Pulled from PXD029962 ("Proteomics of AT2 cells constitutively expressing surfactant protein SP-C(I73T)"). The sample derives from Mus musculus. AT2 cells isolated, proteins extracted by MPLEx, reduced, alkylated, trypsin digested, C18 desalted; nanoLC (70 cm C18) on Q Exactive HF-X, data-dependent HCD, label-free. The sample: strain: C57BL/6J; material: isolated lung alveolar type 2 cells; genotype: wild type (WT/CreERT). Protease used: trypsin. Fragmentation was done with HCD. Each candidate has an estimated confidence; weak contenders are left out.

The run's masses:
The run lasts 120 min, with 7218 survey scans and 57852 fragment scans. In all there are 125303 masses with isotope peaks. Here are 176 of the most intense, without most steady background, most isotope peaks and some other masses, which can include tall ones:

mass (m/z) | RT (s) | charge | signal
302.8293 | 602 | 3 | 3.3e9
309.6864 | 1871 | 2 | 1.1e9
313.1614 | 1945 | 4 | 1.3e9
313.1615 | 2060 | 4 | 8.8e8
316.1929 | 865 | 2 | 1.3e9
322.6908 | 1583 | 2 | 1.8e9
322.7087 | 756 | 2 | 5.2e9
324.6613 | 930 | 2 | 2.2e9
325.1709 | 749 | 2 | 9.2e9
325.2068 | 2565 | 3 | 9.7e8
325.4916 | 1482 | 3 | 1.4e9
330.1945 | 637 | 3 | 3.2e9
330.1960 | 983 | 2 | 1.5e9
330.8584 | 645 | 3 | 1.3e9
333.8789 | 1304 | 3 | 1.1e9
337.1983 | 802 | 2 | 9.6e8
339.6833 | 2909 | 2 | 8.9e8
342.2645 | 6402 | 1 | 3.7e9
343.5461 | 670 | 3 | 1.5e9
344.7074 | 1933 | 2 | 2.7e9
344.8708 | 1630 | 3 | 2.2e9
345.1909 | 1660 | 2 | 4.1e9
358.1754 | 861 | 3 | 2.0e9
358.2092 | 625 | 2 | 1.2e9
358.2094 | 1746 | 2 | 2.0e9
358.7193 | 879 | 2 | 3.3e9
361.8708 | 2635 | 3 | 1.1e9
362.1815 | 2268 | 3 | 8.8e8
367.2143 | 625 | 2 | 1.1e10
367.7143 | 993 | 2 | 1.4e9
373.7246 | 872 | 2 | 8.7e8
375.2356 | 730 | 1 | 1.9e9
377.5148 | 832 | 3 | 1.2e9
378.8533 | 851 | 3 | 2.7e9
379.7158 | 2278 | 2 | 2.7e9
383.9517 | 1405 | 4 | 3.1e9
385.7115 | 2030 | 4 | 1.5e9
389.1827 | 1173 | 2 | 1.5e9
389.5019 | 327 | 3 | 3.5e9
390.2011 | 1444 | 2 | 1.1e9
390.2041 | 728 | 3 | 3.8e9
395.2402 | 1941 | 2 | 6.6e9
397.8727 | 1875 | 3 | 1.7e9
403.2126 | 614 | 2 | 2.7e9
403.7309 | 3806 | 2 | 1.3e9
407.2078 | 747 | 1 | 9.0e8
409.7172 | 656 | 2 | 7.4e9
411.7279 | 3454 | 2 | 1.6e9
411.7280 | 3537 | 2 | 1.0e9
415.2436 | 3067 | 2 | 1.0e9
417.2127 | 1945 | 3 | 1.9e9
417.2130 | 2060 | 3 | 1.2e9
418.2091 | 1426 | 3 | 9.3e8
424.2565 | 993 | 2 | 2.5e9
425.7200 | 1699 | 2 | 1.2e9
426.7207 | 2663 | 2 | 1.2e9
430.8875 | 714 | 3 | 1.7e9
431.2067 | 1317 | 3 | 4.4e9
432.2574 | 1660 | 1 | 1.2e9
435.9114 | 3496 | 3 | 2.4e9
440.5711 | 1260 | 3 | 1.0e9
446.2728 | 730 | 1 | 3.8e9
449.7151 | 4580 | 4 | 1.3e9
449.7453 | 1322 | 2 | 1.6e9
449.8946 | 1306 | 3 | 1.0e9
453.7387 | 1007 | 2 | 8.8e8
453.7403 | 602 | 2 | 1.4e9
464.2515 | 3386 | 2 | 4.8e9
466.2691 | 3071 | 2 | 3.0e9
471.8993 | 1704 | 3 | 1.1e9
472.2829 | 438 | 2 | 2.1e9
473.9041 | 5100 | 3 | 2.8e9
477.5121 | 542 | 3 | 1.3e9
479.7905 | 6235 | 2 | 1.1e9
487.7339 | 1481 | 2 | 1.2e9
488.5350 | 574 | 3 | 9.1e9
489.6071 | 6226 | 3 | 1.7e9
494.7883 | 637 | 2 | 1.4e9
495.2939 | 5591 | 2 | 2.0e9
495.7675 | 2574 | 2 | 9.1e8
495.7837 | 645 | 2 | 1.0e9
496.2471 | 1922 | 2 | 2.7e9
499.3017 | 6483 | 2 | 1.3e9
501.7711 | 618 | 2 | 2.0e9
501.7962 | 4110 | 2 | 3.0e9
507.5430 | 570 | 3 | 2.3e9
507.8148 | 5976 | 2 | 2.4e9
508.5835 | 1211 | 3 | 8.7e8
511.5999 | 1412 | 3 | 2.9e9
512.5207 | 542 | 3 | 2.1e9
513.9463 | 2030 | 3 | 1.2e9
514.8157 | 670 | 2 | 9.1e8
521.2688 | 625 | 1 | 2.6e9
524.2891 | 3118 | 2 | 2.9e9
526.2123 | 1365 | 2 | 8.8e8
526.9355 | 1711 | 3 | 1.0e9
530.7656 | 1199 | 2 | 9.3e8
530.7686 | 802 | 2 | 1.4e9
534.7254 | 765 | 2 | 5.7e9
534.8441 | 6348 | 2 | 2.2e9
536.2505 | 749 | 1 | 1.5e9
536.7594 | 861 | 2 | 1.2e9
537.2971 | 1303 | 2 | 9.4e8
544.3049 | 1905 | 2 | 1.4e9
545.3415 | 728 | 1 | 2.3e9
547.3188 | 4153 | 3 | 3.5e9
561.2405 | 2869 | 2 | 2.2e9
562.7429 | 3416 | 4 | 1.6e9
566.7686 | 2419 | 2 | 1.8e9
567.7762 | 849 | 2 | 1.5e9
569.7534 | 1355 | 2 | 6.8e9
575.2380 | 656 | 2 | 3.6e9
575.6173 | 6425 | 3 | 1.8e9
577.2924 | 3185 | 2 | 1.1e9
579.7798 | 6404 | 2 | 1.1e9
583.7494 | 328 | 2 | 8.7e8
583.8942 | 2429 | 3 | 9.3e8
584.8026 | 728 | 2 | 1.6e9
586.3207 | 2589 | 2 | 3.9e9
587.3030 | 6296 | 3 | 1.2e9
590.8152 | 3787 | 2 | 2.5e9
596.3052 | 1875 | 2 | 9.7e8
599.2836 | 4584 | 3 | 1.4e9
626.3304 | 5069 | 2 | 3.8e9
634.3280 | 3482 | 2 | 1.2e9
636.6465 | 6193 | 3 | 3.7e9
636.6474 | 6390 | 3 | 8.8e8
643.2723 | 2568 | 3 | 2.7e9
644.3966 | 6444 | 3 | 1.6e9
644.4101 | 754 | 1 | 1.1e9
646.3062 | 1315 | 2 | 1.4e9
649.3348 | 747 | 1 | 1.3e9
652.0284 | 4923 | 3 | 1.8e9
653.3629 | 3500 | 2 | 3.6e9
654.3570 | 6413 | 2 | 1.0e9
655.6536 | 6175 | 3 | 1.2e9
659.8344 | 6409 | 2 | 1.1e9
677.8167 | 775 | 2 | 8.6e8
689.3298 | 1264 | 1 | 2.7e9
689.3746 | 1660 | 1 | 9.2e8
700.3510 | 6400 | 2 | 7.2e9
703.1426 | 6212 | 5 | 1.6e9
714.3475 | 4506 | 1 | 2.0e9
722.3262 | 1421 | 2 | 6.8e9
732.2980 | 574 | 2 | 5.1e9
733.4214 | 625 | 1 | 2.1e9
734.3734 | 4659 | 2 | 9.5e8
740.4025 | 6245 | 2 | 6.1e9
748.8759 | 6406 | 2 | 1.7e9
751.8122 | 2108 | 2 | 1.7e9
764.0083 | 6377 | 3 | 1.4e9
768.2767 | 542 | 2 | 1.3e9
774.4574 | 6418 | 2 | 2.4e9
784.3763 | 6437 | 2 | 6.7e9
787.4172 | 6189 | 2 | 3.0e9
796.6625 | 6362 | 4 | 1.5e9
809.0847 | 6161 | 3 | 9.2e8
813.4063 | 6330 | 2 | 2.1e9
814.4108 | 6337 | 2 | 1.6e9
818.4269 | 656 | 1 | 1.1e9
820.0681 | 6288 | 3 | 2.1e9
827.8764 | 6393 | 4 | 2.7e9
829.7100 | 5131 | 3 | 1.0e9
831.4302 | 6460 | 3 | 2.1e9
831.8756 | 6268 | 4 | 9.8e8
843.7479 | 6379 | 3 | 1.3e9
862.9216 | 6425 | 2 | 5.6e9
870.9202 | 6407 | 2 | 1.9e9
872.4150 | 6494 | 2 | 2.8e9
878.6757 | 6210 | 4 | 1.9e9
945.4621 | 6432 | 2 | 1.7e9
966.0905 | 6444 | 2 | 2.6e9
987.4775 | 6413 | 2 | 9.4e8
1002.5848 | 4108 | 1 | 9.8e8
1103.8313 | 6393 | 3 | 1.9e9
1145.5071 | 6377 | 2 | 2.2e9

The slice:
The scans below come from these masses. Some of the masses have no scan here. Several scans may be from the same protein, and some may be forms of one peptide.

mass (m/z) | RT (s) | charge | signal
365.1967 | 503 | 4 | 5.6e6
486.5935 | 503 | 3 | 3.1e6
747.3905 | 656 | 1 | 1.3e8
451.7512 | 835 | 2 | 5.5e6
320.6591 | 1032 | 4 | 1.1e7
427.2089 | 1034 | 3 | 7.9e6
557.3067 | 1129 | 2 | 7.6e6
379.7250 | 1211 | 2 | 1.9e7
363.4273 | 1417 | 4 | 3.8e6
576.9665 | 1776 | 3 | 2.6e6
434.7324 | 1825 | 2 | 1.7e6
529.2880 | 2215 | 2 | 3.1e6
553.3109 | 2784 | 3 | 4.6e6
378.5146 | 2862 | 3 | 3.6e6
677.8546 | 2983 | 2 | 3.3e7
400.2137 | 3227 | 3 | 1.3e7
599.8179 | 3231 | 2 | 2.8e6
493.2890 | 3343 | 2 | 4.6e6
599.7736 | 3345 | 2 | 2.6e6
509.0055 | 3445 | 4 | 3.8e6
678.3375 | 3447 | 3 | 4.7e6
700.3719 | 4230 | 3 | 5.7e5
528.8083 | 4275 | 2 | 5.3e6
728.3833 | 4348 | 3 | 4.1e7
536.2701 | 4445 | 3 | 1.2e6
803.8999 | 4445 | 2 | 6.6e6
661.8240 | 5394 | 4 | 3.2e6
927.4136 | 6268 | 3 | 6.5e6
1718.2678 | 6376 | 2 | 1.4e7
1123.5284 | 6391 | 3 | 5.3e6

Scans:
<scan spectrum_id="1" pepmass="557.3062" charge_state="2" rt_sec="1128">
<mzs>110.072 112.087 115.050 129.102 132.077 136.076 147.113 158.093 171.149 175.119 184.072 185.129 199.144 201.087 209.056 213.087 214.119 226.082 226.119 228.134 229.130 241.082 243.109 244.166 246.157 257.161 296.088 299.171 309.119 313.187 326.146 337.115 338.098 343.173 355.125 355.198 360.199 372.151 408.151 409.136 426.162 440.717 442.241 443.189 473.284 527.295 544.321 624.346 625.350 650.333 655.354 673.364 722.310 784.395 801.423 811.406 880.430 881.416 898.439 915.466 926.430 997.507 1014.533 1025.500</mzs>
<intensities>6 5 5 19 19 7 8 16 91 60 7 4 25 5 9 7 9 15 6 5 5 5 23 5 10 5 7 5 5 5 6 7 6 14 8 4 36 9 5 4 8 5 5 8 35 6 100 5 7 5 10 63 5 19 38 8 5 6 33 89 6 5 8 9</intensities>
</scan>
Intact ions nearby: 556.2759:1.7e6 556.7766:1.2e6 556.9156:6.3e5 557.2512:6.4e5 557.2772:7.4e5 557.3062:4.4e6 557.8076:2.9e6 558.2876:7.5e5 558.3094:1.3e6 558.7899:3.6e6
Best candidate: VVNQEAINAR
Probability: 0.99
Could also be: none found
Fragment matches: y5 = 544.321, a2 = 171.149, y8 = 915.466, y6 = 673.364, y1 = 175.119, y7 = 801.423, y3 = 360.199, y4 = 473.284, y8-NH3 = 898.439, b2 = 199.144, internal NQ = 243.109, y7-NH3 = 784.395, y1-NH3 = 158.093, y3-NH3 = 343.173, y2 = 246.157, y6-H2O = 655.354, internal NQE = 372.151, internal VN = 214.119, y9 = 1014.533, internal NQEA = 443.189, y5-NH3 = 527.295, y2-NH3 = 229.130, internal AIN = 299.171, b3 = 313.187, internal IN = 228.134, imm(R-NH3) = 112.087, y9-NH3 = 997.507, internal EA = 201.087, internal AI = 185.129

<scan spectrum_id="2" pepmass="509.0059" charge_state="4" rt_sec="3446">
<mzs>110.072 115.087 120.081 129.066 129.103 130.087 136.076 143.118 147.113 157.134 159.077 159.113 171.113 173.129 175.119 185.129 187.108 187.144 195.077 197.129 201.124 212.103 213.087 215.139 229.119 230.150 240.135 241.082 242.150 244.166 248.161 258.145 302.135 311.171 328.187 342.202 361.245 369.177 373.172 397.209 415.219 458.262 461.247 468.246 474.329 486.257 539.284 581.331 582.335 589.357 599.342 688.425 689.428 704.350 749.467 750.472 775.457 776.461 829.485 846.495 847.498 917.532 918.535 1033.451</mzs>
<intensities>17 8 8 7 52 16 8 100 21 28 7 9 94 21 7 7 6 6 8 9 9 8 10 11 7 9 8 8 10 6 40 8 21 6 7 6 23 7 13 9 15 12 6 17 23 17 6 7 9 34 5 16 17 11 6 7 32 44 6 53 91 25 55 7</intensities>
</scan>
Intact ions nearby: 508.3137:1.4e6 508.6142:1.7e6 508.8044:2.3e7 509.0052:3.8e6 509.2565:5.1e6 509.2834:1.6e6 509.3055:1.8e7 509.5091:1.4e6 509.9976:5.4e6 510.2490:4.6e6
Best candidate: QHKDQWFKC[+57.0215]DDAIITK
Probability: 0.85
Could also be: none found
Fragment matches: y1-H2O = 129.103, y2 = 248.161, y3 = 361.245, y4 = 474.329, y1 = 147.113, imm(H) = 110.072, y1-NH3 = 130.087, y2-H2O = 230.150, imm(F) = 120.081

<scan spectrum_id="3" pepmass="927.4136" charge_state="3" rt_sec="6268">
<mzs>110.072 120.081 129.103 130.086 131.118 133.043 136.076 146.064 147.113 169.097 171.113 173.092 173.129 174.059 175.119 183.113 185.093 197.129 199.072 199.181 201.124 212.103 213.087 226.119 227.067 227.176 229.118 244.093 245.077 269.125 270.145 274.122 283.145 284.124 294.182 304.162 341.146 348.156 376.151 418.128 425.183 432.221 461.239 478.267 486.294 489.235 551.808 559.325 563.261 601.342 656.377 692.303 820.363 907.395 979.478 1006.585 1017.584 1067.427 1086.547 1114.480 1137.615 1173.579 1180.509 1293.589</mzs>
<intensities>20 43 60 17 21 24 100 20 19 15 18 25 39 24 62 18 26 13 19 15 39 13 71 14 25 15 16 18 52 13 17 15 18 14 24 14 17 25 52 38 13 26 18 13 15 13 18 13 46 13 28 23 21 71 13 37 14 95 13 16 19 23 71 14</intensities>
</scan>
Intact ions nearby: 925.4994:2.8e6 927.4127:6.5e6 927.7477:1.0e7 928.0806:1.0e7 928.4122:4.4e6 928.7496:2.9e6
Best candidate: YFNAGQTC[+57.0215]VAPDYILC[+57.0215]SQEMQER
Probability: 0.99
Could also be: none found
Fragment matches: imm(Y) = 136.076, y8 = 1067.427, y9 = 1180.509, y7 = 907.395, y1 = 175.119, internal PDY = 376.151, y4 = 563.261, imm(F) = 120.081, y3 = 432.221, imm(C(cam)) = 133.043, y5 = 692.303, y6 = 820.363, a2 = 283.145, internal APD = 284.124, y10 = 1293.589, y2 = 304.162, internal PDYI = 489.235, b3 = 425.183

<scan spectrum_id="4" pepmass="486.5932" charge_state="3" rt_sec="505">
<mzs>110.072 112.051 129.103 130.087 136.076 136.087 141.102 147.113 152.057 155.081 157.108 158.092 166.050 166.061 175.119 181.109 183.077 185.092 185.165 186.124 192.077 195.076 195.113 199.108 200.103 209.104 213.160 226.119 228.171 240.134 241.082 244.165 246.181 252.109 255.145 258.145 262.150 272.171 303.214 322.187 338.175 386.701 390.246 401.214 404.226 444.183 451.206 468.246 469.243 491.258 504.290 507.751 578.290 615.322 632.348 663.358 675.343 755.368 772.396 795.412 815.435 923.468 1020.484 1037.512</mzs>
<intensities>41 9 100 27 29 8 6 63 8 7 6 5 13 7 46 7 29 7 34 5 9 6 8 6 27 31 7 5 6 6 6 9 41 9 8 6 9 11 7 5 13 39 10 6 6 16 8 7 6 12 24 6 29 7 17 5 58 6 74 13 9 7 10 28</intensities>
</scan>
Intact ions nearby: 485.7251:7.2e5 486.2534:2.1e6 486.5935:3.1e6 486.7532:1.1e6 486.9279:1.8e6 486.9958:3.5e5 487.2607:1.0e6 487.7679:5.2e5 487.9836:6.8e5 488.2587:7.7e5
Best candidate: VIAHNQYQNSKR
Probability: 0.99
Could also be: none found
Fragment matches: y1 = 175.119, imm(H) = 110.072, a2 = 185.165, imm(Y) = 136.076, y8 = 1037.512, y4 = 504.290, y5 = 632.348, y6 = 795.412, y8-NH3 = 1020.484, y3 = 390.246, internal AHNQ = 451.206, y7 = 923.468, y2 = 303.214, y5-NH3 = 615.322, b2 = 213.160, y1-H2O = 157.108, internal IAH = 322.187, b6 = 663.358, y1-NH3 = 158.092

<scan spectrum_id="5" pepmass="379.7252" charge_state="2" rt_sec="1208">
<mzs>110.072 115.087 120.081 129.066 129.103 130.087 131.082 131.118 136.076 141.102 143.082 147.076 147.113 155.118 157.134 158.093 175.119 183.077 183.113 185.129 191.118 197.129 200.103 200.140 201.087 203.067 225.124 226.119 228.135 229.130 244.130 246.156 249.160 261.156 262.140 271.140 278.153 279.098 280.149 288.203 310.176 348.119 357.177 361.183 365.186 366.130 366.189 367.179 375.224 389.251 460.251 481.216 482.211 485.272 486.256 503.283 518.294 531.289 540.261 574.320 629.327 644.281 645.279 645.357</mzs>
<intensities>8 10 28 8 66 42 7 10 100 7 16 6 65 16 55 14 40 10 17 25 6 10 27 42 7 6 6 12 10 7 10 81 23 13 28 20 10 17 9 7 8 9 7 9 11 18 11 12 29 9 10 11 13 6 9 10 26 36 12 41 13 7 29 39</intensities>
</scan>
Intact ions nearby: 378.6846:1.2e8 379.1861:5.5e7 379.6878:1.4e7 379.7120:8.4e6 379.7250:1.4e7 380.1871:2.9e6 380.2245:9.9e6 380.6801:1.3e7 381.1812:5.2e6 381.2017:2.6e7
Best candidate: LAAQLDK
Probability: 0.98
Could also be: none found
Fragment matches: y1-H2O = 129.103, y1 = 147.113, a2 = 157.134, y1-NH3 = 130.087, y5 = 574.320, y6 = 645.357, y3 = 375.224, y2 = 262.140, b2 = 185.129, internal AAQ = 271.140, y4 = 503.283, y2-H2O = 244.130, y4-NH3 = 486.256, internal QLD = 357.177, y4-H2O = 485.272

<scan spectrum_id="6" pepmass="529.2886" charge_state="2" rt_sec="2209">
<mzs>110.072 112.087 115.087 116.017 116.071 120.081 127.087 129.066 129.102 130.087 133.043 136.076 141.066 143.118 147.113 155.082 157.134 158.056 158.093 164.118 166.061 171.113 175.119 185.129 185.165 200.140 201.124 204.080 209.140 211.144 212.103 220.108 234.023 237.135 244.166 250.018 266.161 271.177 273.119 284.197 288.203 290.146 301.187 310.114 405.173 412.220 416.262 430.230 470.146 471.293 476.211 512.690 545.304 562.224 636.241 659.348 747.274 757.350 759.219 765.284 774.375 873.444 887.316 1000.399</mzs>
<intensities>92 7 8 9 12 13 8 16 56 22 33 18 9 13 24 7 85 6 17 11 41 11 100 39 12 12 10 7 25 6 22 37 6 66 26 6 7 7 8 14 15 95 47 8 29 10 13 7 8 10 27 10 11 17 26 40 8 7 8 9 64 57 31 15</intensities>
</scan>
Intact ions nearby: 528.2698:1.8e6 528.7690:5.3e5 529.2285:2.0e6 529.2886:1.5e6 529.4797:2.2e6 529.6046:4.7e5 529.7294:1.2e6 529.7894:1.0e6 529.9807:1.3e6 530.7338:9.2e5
Best candidate: ALVDNEQLR
Probability: 0.99
Could also be: none found
Fragment matches: y1 = 175.119, a2 = 157.134, y6 = 774.375, y7 = 873.444, y5 = 659.348, b2 = 185.129, y1-NH3 = 158.093, y2 = 288.203, b3 = 284.197, y3 = 416.262, y4 = 545.304, y6-NH3 = 757.350, imm(R-NH3) = 112.087, y2-NH3 = 271.177
Further peaks fit a co-eluting peptide: VHKEC[+57.0215]C[+57.0215]HGDLLEC[+57.0215]ADDR [z=4] - b2 = 237.135, y2 = 290.146, y3 = 405.173, y4 = 476.211, y5 = 636.241, y6 = 765.284

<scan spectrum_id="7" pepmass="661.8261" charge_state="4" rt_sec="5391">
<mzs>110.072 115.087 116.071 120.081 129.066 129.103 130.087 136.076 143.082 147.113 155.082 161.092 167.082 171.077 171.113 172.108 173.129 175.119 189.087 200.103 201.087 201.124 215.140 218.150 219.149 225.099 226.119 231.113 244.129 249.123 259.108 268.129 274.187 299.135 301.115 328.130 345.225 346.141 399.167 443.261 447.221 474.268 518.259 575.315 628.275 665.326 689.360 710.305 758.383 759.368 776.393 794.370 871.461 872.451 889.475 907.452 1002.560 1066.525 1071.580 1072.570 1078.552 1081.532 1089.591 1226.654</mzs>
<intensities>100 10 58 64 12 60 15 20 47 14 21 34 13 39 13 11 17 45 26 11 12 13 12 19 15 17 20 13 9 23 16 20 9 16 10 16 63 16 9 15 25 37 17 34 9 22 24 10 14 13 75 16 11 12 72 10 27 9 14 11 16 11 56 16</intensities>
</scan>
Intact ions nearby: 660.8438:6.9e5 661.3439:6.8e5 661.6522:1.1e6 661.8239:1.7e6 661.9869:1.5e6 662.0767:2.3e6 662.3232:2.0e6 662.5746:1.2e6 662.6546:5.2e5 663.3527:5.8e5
Best candidate: STQAAEDKEEESLHSIISNTEAVR
Probability: 0.99
Could also be: none found
Fragment matches: imm(H) = 110.072, y7 = 776.393, y8 = 889.475, y3 = 345.225, y10 = 1089.591, internal AA = 143.082, y1 = 175.119, b2-H2O = 171.077, y4 = 474.268, a2 = 161.092, y5 = 575.315, y9 = 1002.560, b2 = 189.087, y6 = 689.360, internal SL-CO = 173.129, internal HS = 225.099, b3-H2O = 299.135, y11 = 1226.654, y10-H2O = 1071.580, y7-H2O = 758.383, internal SL = 201.124, internal AV = 171.113, y7-NH3 = 759.368, y8-NH3 = 872.451, internal AE = 201.087, y10-NH3 = 1072.570, internal QA = 200.103, y8-H2O = 871.461, internal QA-CO = 172.108, y16++ = 907.452, internal AA-CO = 115.087, internal DK = 244.129, y2 = 274.187

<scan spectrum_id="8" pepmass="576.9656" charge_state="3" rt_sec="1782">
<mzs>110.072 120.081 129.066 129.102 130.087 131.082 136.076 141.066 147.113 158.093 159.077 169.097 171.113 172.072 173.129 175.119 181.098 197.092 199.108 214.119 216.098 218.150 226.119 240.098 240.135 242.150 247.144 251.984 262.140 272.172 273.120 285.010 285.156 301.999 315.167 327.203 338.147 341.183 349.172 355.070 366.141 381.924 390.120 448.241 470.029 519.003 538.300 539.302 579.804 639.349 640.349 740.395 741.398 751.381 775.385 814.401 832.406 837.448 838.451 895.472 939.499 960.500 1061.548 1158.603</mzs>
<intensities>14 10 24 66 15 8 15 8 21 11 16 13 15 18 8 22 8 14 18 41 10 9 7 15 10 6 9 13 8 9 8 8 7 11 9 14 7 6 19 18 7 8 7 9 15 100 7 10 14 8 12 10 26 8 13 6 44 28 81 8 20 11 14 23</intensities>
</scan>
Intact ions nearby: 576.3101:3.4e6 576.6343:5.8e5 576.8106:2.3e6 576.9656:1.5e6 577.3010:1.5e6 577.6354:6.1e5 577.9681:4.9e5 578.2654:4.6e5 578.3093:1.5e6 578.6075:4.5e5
Best candidate: GAGTNGLPTKGPTEVSDK
Probability: 0.99
Could also be: none found
Fragment matches: y1-H2O = 129.102, y8 = 832.406, b2 = 129.066, y11 = 1158.603, y1 = 147.113, y3 = 349.172, y1-NH3 = 130.087, y10 = 1061.548, internal PTK = 327.203, y11++ = 579.804, y7 = 775.385, y9 = 960.500, a3 = 158.093, y4 = 448.241, y2 = 262.140, internal GTN = 273.120, b9-H2O = 751.381, internal NGL = 285.156, y8-H2O = 814.401
Further peaks fit a co-eluting peptide: VNTPTTTVYR [z=2] - y1 = 175.119, b2 = 214.119, b3 = 315.167, y4 = 538.300, y5 = 639.349, y6 = 740.395, y7 = 837.448

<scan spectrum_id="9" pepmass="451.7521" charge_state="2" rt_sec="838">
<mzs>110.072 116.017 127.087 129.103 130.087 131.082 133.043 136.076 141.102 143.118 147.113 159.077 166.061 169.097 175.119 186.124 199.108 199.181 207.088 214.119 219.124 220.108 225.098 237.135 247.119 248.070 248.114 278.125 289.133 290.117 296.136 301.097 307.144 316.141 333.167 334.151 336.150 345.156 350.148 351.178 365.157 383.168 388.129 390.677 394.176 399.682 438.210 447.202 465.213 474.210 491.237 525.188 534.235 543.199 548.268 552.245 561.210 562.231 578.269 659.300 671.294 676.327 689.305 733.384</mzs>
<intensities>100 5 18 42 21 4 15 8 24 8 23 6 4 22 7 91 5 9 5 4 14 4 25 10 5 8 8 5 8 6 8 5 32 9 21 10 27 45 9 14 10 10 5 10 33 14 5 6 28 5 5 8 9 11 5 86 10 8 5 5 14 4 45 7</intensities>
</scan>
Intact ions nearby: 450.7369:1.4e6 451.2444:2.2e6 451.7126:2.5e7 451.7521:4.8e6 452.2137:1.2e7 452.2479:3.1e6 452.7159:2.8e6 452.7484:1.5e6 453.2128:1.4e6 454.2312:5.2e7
Best candidate: ILQDASAGK
Probability: 0.90
Could also be: none found
Fragment matches: y2-H2O = 186.124, y1-H2O = 129.103, y1 = 147.113, y1-NH3 = 130.087, a2 = 199.181, y7-NH3 = 659.300, y6 = 548.268, y7 = 676.327

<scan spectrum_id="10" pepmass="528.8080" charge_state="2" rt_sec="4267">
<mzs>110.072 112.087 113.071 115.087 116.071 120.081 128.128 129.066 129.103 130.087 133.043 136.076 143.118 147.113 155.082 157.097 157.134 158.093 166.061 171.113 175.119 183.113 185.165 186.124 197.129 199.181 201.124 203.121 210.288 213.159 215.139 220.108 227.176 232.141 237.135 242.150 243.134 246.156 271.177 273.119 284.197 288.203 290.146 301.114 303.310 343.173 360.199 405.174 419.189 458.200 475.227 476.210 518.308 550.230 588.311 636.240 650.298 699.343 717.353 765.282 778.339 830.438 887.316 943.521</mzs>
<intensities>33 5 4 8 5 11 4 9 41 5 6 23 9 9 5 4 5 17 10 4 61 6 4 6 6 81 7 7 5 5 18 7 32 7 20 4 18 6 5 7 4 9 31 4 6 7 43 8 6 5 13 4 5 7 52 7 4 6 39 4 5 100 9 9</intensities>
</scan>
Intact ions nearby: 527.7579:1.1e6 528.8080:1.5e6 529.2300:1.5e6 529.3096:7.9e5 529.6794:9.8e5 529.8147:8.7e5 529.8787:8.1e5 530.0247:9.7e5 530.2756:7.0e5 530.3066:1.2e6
Best candidate: IILEIDNAR
Probability: 0.99
Could also be: none found
Fragment matches: y7 = 830.438, a2 = 199.181, y1 = 175.119, y5 = 588.311, y3 = 360.199, y6 = 717.353, b2 = 227.176, internal LE-CO = 215.139, internal LE = 243.134, y1-NH3 = 158.093, y4 = 475.227, y8 = 943.521, y3-NH3 = 343.173, y2 = 246.156, y6-H2O = 699.343, y4-NH3 = 458.200, imm(R-NH3) = 112.087, internal DNA = 301.114

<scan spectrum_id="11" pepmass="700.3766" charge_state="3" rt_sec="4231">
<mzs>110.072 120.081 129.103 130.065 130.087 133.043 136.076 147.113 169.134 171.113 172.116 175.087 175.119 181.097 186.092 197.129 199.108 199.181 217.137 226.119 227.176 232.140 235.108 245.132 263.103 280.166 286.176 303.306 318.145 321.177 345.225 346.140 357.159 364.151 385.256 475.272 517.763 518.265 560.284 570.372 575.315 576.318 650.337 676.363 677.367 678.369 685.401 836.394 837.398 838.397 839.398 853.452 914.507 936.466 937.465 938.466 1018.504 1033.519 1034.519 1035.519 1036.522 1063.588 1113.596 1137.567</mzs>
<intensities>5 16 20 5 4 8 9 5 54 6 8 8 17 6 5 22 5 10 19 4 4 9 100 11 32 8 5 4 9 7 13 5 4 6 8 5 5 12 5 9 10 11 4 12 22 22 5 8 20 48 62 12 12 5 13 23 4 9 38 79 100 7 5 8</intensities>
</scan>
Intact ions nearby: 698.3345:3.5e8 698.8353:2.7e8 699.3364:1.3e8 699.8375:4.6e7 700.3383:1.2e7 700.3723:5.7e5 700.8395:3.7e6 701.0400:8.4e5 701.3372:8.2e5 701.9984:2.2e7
Best candidate: MILIQDGSQNTNVDK[+57.0215]PLR
Probability: 0.40
Could also be: none found
Fragment matches: a2 = 217.137, y1 = 175.119, b2 = 245.132, y4 = 570.372, y3 = 385.256, y5 = 685.401, y9 = 1113.596

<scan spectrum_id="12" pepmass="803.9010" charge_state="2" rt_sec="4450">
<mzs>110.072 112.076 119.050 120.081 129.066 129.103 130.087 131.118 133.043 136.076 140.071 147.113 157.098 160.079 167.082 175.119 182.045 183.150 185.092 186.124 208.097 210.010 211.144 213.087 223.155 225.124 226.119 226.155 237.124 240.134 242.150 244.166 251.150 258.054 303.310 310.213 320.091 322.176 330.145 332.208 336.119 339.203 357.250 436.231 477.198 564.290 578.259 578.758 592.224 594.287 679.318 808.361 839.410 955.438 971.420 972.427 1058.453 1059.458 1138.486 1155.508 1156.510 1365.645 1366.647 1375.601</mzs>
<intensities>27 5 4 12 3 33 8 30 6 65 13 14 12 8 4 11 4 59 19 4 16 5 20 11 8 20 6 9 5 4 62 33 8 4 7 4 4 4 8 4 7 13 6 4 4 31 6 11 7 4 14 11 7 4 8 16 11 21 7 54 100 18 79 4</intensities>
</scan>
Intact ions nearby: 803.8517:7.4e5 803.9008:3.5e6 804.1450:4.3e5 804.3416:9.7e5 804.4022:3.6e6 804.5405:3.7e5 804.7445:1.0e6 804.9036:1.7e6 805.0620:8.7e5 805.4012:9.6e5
Best candidate: IQPLPSYEDQNFR
Probability: 0.99
Could also be: none found
Fragment matches: imm(Y) = 136.076, b2 = 242.150, y9 = 1155.508, y4 = 564.290, b2-NH3 = 225.124, y11 = 1365.645, y5 = 679.318, b3 = 339.203, imm(F) = 120.081, y1 = 175.119, y6 = 808.361, y8 = 1058.453, y7 = 971.420, y9-NH3 = 1138.486, internal PSYED = 592.224, y9++ = 578.259, y3 = 436.231, internal PSYE = 477.198, b3-NH3 = 322.176

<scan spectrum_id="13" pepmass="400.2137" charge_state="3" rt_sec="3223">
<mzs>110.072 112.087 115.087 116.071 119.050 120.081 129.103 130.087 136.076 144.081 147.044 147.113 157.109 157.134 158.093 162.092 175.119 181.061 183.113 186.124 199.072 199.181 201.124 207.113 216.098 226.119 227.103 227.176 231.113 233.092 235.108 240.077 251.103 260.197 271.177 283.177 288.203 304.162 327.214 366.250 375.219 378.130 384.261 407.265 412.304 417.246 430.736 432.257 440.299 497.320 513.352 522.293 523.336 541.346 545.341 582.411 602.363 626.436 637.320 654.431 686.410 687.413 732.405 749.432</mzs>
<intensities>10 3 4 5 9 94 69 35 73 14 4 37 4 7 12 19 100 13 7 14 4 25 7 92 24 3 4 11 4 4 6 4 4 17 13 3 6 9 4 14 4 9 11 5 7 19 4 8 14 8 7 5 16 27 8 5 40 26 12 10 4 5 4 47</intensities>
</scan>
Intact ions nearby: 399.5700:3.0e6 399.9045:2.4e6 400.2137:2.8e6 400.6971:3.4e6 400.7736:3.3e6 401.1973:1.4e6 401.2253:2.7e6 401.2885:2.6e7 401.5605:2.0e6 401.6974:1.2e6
Best candidate: SFSQFGKLER
Probability: 0.99
Could also be: none found
Fragment matches: y1 = 175.119, imm(F) = 120.081, a2 = 207.113, y6 = 749.432, y5 = 602.363, y3 = 417.246, y1-NH3 = 158.093, y2 = 304.162, y4 = 545.341, b2 = 235.108, y6++ = 375.219, y6-NH3 = 732.405, y1-H2O = 157.109, y7-NH3++ = 430.736, imm(R-NH3) = 112.087
Further peaks fit a co-eluting peptide: RGILTLK [z=2] - y1 = 147.113, y2 = 260.197, b3 = 327.214, b4 = 440.299, b5 = 541.346, b6 = 654.431

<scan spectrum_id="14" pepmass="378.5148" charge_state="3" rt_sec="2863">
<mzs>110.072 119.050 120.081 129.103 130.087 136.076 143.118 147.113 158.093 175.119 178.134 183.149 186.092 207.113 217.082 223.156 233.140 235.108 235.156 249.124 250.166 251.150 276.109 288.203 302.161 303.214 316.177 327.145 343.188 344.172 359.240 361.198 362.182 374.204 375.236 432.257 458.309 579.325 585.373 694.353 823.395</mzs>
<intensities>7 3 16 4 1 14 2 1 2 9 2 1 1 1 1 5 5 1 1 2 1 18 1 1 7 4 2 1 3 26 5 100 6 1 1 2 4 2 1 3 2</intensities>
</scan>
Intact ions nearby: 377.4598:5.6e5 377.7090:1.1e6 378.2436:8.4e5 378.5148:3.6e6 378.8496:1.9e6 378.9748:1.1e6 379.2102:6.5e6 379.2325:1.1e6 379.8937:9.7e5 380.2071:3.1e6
Best candidate: YFEDFEKR
Probability: 0.99
Could also be: none found
Fragment matches: imm(F) = 120.081, imm(Y) = 136.076, y1 = 175.119, y2 = 303.214, y5 = 694.353, y4 = 579.325, y3 = 432.257, y6 = 823.395, y1-NH3 = 158.093

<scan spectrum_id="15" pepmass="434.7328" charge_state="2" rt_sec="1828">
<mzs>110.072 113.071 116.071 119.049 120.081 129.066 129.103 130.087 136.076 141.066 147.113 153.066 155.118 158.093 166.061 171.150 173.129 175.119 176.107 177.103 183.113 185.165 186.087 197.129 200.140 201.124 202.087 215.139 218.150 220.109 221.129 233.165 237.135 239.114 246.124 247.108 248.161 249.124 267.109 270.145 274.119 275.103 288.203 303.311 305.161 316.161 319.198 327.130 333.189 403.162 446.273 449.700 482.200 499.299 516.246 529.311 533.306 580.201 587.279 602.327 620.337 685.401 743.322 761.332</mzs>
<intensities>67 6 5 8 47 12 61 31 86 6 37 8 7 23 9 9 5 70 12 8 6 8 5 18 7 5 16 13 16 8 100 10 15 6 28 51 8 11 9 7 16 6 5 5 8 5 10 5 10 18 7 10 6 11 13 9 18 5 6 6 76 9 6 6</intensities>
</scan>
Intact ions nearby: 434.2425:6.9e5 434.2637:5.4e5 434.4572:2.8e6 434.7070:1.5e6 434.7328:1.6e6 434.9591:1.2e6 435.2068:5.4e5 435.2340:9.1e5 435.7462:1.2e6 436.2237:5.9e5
Best candidate: TFSSLSAR
Probability: 0.99
Could also be: none found
Fragment matches: a2 = 221.129, y6 = 620.337, y1 = 175.119, imm(F) = 120.081, y1-NH3 = 158.093, y5 = 533.306, b2 = 249.124, y3 = 333.189, y4 = 446.273, y6-H2O = 602.327, y3-NH3 = 316.161

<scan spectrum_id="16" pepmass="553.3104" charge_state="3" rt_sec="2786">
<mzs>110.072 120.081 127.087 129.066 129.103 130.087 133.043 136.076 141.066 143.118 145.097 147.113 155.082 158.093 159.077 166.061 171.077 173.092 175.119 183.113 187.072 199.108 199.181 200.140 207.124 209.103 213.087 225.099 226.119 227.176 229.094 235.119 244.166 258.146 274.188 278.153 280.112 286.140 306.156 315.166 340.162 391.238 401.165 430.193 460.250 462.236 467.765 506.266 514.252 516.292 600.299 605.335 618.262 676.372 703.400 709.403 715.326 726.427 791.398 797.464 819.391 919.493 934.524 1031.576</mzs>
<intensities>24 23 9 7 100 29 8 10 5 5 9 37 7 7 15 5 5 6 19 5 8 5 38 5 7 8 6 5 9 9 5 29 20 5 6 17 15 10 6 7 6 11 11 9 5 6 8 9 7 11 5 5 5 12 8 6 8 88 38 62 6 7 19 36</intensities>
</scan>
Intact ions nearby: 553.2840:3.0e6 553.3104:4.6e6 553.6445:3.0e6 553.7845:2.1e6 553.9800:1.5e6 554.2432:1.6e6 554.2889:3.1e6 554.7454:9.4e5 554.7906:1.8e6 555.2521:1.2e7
Best candidate: ILTANNPHAPQNIVR
Probability: 0.99
Could also be: none found
Fragment matches: y6 = 726.427, y7 = 797.464, a2 = 199.181, y9 = 1031.576, imm(H) = 110.072, y1 = 175.119, y8 = 934.524, y9++ = 516.292, b2 = 227.176, y8++ = 467.765, y1-NH3 = 158.093, y6-NH3 = 709.403, internal PHA = 306.156, y2 = 274.188, internal PQN = 340.162

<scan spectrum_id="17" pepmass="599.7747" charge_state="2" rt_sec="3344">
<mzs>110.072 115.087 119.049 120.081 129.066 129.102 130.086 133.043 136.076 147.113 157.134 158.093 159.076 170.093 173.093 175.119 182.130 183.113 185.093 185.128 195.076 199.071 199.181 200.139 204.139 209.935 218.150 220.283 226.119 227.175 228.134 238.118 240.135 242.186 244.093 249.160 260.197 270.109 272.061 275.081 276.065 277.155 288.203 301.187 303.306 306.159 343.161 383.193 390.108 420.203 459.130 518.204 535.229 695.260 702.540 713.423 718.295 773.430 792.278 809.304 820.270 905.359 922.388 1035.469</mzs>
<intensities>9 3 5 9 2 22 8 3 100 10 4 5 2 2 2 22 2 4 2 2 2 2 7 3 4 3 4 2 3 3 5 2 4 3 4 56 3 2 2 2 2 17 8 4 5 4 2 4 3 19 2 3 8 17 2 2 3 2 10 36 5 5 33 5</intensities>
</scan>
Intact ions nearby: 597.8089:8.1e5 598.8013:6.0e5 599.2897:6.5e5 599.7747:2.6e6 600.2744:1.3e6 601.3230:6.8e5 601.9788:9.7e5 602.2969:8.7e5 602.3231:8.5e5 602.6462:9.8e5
Best candidate: YLLNC[+57.0215]DNMR
Probability: 0.99
Could also be: none found
Fragment matches: imm(Y) = 136.076, a2 = 249.160, y6 = 809.304, y7 = 922.388, y1 = 175.119, y3 = 420.203, y5 = 695.260, b2 = 277.155, y6-NH3 = 792.278, y4 = 535.229, internal LL-CO = 199.181, y1-NH3 = 158.093, y8 = 1035.469, internal LN = 228.134, y7-NH3 = 905.359, y2 = 306.159, internal NC[+57.0215]D = 390.108, imm(C(cam)) = 133.043, internal LN-CO = 200.139, y4-NH3 = 518.204, internal LL = 227.175, internal NC[+57.0215] = 275.081, internal C[+57.0215]D = 276.065

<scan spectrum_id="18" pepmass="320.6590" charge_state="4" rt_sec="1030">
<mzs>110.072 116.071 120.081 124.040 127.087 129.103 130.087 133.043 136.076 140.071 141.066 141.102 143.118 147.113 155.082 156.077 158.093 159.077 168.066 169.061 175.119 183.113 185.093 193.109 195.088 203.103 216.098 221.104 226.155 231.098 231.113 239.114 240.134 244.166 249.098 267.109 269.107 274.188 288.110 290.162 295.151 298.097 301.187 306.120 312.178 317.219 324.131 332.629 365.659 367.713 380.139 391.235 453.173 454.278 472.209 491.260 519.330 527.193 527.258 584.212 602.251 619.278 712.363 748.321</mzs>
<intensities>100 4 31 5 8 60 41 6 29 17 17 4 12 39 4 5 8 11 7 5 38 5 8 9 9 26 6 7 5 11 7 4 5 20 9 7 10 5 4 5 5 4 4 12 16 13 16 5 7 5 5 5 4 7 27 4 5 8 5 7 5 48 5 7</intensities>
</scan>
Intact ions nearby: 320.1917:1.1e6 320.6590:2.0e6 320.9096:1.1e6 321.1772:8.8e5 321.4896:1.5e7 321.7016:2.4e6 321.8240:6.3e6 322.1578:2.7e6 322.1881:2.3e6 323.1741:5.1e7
Best candidate: IGEHMEEHGIK
Probability: 0.90
Could also be: none found
Fragment matches: imm(H) = 110.072, y1-H2O = 129.103, y1-NH3 = 130.087, y1 = 147.113, internal GEH = 324.131, y3 = 317.219, a2 = 143.118, internal GEH-H2O = 306.120, internal EHME = 527.193, y4 = 454.278, y6 = 712.363, internal EEHG = 453.173

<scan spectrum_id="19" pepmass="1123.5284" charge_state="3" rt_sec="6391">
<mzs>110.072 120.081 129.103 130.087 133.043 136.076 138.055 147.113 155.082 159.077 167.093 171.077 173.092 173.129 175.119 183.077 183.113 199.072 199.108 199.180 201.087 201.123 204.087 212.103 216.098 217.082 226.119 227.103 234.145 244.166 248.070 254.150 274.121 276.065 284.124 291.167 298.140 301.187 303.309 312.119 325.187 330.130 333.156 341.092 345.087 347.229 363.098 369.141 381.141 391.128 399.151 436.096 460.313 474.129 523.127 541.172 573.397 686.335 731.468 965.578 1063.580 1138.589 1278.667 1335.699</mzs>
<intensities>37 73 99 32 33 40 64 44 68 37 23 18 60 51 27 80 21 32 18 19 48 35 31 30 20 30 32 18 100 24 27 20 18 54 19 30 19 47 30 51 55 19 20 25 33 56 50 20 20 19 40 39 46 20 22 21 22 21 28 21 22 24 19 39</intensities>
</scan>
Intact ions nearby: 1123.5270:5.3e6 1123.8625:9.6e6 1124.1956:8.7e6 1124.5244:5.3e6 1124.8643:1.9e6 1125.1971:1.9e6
Best candidate: EAESC[+57.0215]DC[+57.0215]LQGFQLTH[+57.0215]SLGGGTGSGMGTLLISK
Probability: 0.35
Could also be: none found
Fragment matches: y2 = 234.145, y1-H2O = 129.103, b2-H2O = 183.077, imm(F) = 120.081, a2 = 173.092, y3 = 347.229, b3-H2O = 312.119, internal SC[+57.0215]D = 363.098, b2 = 201.087, y4 = 460.313, y1 = 147.113, b4-H2O = 399.151, y15 = 1335.699, internal C[+57.0215]DC[+57.0215] = 436.096, imm(H) = 110.072, imm(C(cam)) = 133.043, internal SC[+57.0215]D-H2O = 345.087, y1-NH3 = 130.087, y7 = 731.468, y23++ = 1138.589, internal SC[+57.0215]DC[+57.0215] = 523.127, y11 = 1063.580, y5 = 573.397, internal QGF = 333.156, internal GGT = 216.098, b3 = 330.130, y14 = 1278.667

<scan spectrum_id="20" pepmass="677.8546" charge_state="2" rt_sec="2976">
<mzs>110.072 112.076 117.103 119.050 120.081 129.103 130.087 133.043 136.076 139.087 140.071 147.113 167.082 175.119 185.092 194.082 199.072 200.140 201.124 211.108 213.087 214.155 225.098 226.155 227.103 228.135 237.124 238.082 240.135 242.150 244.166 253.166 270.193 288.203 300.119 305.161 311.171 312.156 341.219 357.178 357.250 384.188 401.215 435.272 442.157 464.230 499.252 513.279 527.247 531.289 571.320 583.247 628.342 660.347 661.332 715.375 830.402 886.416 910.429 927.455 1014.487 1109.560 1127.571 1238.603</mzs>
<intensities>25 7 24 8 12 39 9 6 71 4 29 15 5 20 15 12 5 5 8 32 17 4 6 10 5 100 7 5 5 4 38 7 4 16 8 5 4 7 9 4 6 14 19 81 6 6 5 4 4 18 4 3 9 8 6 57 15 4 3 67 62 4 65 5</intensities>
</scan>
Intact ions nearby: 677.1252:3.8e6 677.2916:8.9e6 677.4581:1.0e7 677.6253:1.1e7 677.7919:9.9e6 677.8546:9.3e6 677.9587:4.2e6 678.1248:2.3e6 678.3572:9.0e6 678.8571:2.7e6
Best candidate: VQISPDSGGLPER
Probability: 0.99
Could also be: none found
Fragment matches: b2 = 228.135, y9 = 927.455, y11 = 1127.571, y10 = 1014.487, y7 = 715.375, b2-NH3 = 211.108, y1 = 175.119, y3 = 401.215, internal PD = 213.087, internal SP = 185.092, y8 = 830.402, y3-NH3 = 384.188, y6 = 628.342, b3 = 341.219, internal IS = 201.124, internal SPD = 300.119, y9++ = 464.230, a2 = 200.140, internal SP-H2O = 167.082, internal PE = 227.103, y12-NH3 = 1238.603, internal QI-CO = 214.155, y5 = 571.320, internal PDSGGL = 527.247, internal QI = 242.150, y11-H2O = 1109.560, y9-NH3 = 910.429

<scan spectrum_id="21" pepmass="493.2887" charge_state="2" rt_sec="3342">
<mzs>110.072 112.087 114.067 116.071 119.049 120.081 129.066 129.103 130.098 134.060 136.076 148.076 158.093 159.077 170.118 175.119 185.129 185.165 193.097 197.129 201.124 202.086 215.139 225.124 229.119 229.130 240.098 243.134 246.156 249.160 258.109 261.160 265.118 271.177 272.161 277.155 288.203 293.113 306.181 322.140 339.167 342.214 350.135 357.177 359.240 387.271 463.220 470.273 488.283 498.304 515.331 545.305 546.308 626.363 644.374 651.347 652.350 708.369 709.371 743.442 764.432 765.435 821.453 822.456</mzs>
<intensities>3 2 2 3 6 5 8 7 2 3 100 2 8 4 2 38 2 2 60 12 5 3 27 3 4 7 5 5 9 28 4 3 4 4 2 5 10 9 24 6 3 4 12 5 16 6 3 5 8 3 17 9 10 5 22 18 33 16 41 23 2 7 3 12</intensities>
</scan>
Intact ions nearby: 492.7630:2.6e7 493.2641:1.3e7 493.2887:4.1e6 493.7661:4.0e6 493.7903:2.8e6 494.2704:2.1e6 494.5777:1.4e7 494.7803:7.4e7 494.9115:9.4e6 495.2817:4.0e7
Best candidate: EIVEQVIR
Probability: 0.99
Could also be: none found
Fragment matches: y1 = 175.119, a2 = 215.139, y6 = 743.442, y5 = 644.374, y4 = 515.331, y2 = 288.203, y1-NH3 = 158.093, y3 = 387.271, internal VEQ = 357.177, y5-H2O = 626.363, b2 = 243.134, y2-NH3 = 271.177, y4-NH3 = 498.304, internal VEQ-H2O = 339.167, b2-H2O = 225.124, imm(R-NH3) = 112.087

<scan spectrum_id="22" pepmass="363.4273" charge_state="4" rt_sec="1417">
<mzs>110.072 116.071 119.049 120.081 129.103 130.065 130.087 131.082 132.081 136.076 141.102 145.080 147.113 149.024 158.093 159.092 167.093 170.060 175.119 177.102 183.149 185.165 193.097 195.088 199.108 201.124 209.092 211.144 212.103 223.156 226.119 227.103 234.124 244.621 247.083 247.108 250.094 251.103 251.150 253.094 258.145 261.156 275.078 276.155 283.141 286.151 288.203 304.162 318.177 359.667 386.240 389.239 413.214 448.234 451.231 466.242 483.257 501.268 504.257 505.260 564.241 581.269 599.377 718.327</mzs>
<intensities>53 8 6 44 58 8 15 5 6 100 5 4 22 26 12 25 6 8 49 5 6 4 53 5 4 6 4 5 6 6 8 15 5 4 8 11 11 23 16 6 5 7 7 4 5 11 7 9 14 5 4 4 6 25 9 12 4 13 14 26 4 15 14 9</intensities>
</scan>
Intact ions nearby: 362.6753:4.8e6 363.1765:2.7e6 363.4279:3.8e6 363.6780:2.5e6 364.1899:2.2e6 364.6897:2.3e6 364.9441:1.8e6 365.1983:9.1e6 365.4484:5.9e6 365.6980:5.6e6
Best candidate: DGHPNVLHDYQR
Probability: 0.90
Could also be: none found
Fragment matches: imm(Y) = 136.076, imm(H) = 110.072, y1 = 175.119, y3-H2O = 448.234, y4 = 581.269, y3 = 466.242, y1-NH3 = 158.093, y2-NH3 = 286.151, y5 = 718.327, y5++ = 359.667, y4-NH3 = 564.241

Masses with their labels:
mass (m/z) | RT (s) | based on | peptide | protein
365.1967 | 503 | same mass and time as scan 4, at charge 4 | VIAHNQYQNSKR | Mthfs
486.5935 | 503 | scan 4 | VIAHNQYQNSKR | Mthfs
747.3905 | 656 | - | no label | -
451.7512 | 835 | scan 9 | ILQDASAGK | Pafah2
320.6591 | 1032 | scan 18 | IGEHMEEHGIK | Txnrd1
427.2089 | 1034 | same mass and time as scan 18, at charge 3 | IGEHMEEHGIK | Txnrd1
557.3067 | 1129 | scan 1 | VVNQEAINAR | ODAD3
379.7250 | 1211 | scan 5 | LAAQLDK | Hykk
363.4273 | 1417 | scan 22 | DGHPNVLHDYQR | Hip1r
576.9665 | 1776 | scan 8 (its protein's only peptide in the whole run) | GAGTNGLPTKGPTEVSDK | UPF0729 protein C18orf32 homolog (Q91WE4) (rests on one peptide)
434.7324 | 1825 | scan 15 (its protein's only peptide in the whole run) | TFSSLSAR | Cfap300 (rests on one peptide)
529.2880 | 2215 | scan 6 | ALVDNEQLR | Hip1r
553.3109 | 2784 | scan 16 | ILTANNPHAPQNIVR | Dnai1
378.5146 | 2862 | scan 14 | YFEDFEKR | Polb
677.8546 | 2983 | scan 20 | VQISPDSGGLPER | Khsrp
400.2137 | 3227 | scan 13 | SFSQFGKLER | Syncrip
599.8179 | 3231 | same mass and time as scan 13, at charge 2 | SFSQFGKLER | Syncrip
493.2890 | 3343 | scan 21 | EIVEQVIR | Hykk
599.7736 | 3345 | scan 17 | YLLNC[+57.0215]DNMR | Pitrm1
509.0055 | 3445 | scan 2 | QHKDQWFKC[+57.0215]DDAIITK | -
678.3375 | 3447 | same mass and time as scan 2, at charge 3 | QHKDQWFKC[+57.0215]DDAIITK | -
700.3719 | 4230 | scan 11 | MILIQDGSQNTNVDK[+57.0215]PLR (only a guess) | Khsrp, if the peptide is right
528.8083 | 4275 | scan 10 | IILEIDNAR | Krt13 (or a close relative), a contaminant
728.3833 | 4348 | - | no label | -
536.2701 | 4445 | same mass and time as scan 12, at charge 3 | IQPLPSYEDQNFR | Hykk
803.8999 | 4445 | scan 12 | IQPLPSYEDQNFR | Hykk
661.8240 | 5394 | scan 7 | STQAAEDKEEESLHSIISNTEAVR | Trap1
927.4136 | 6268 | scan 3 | YFNAGQTC[+57.0215]VAPDYILC[+57.0215]SQEMQER | Aldh3b1 (or a close relative)
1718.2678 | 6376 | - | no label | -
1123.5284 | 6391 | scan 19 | EAESC[+57.0215]DC[+57.0215]LQGFQLTH[+57.0215]SLGGGTGSGMGTLLISK (only a guess) | Tubb4b (or a close relative), if the peptide is right

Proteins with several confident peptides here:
- Scans 5, 12 and 21: 3 peptides of Hydroxylysine kinase (Hykk, Q5U5V2). These scans cover residues 37-49, 153-159 and 201-208 of its 376 residues.
- Scans 6 and 22: 2 peptides of Huntingtin-interacting protein 1-related protein (Hip1r, Q9JKY5). These scans cover residues 96-107 and 405-413 of its 1068 residues.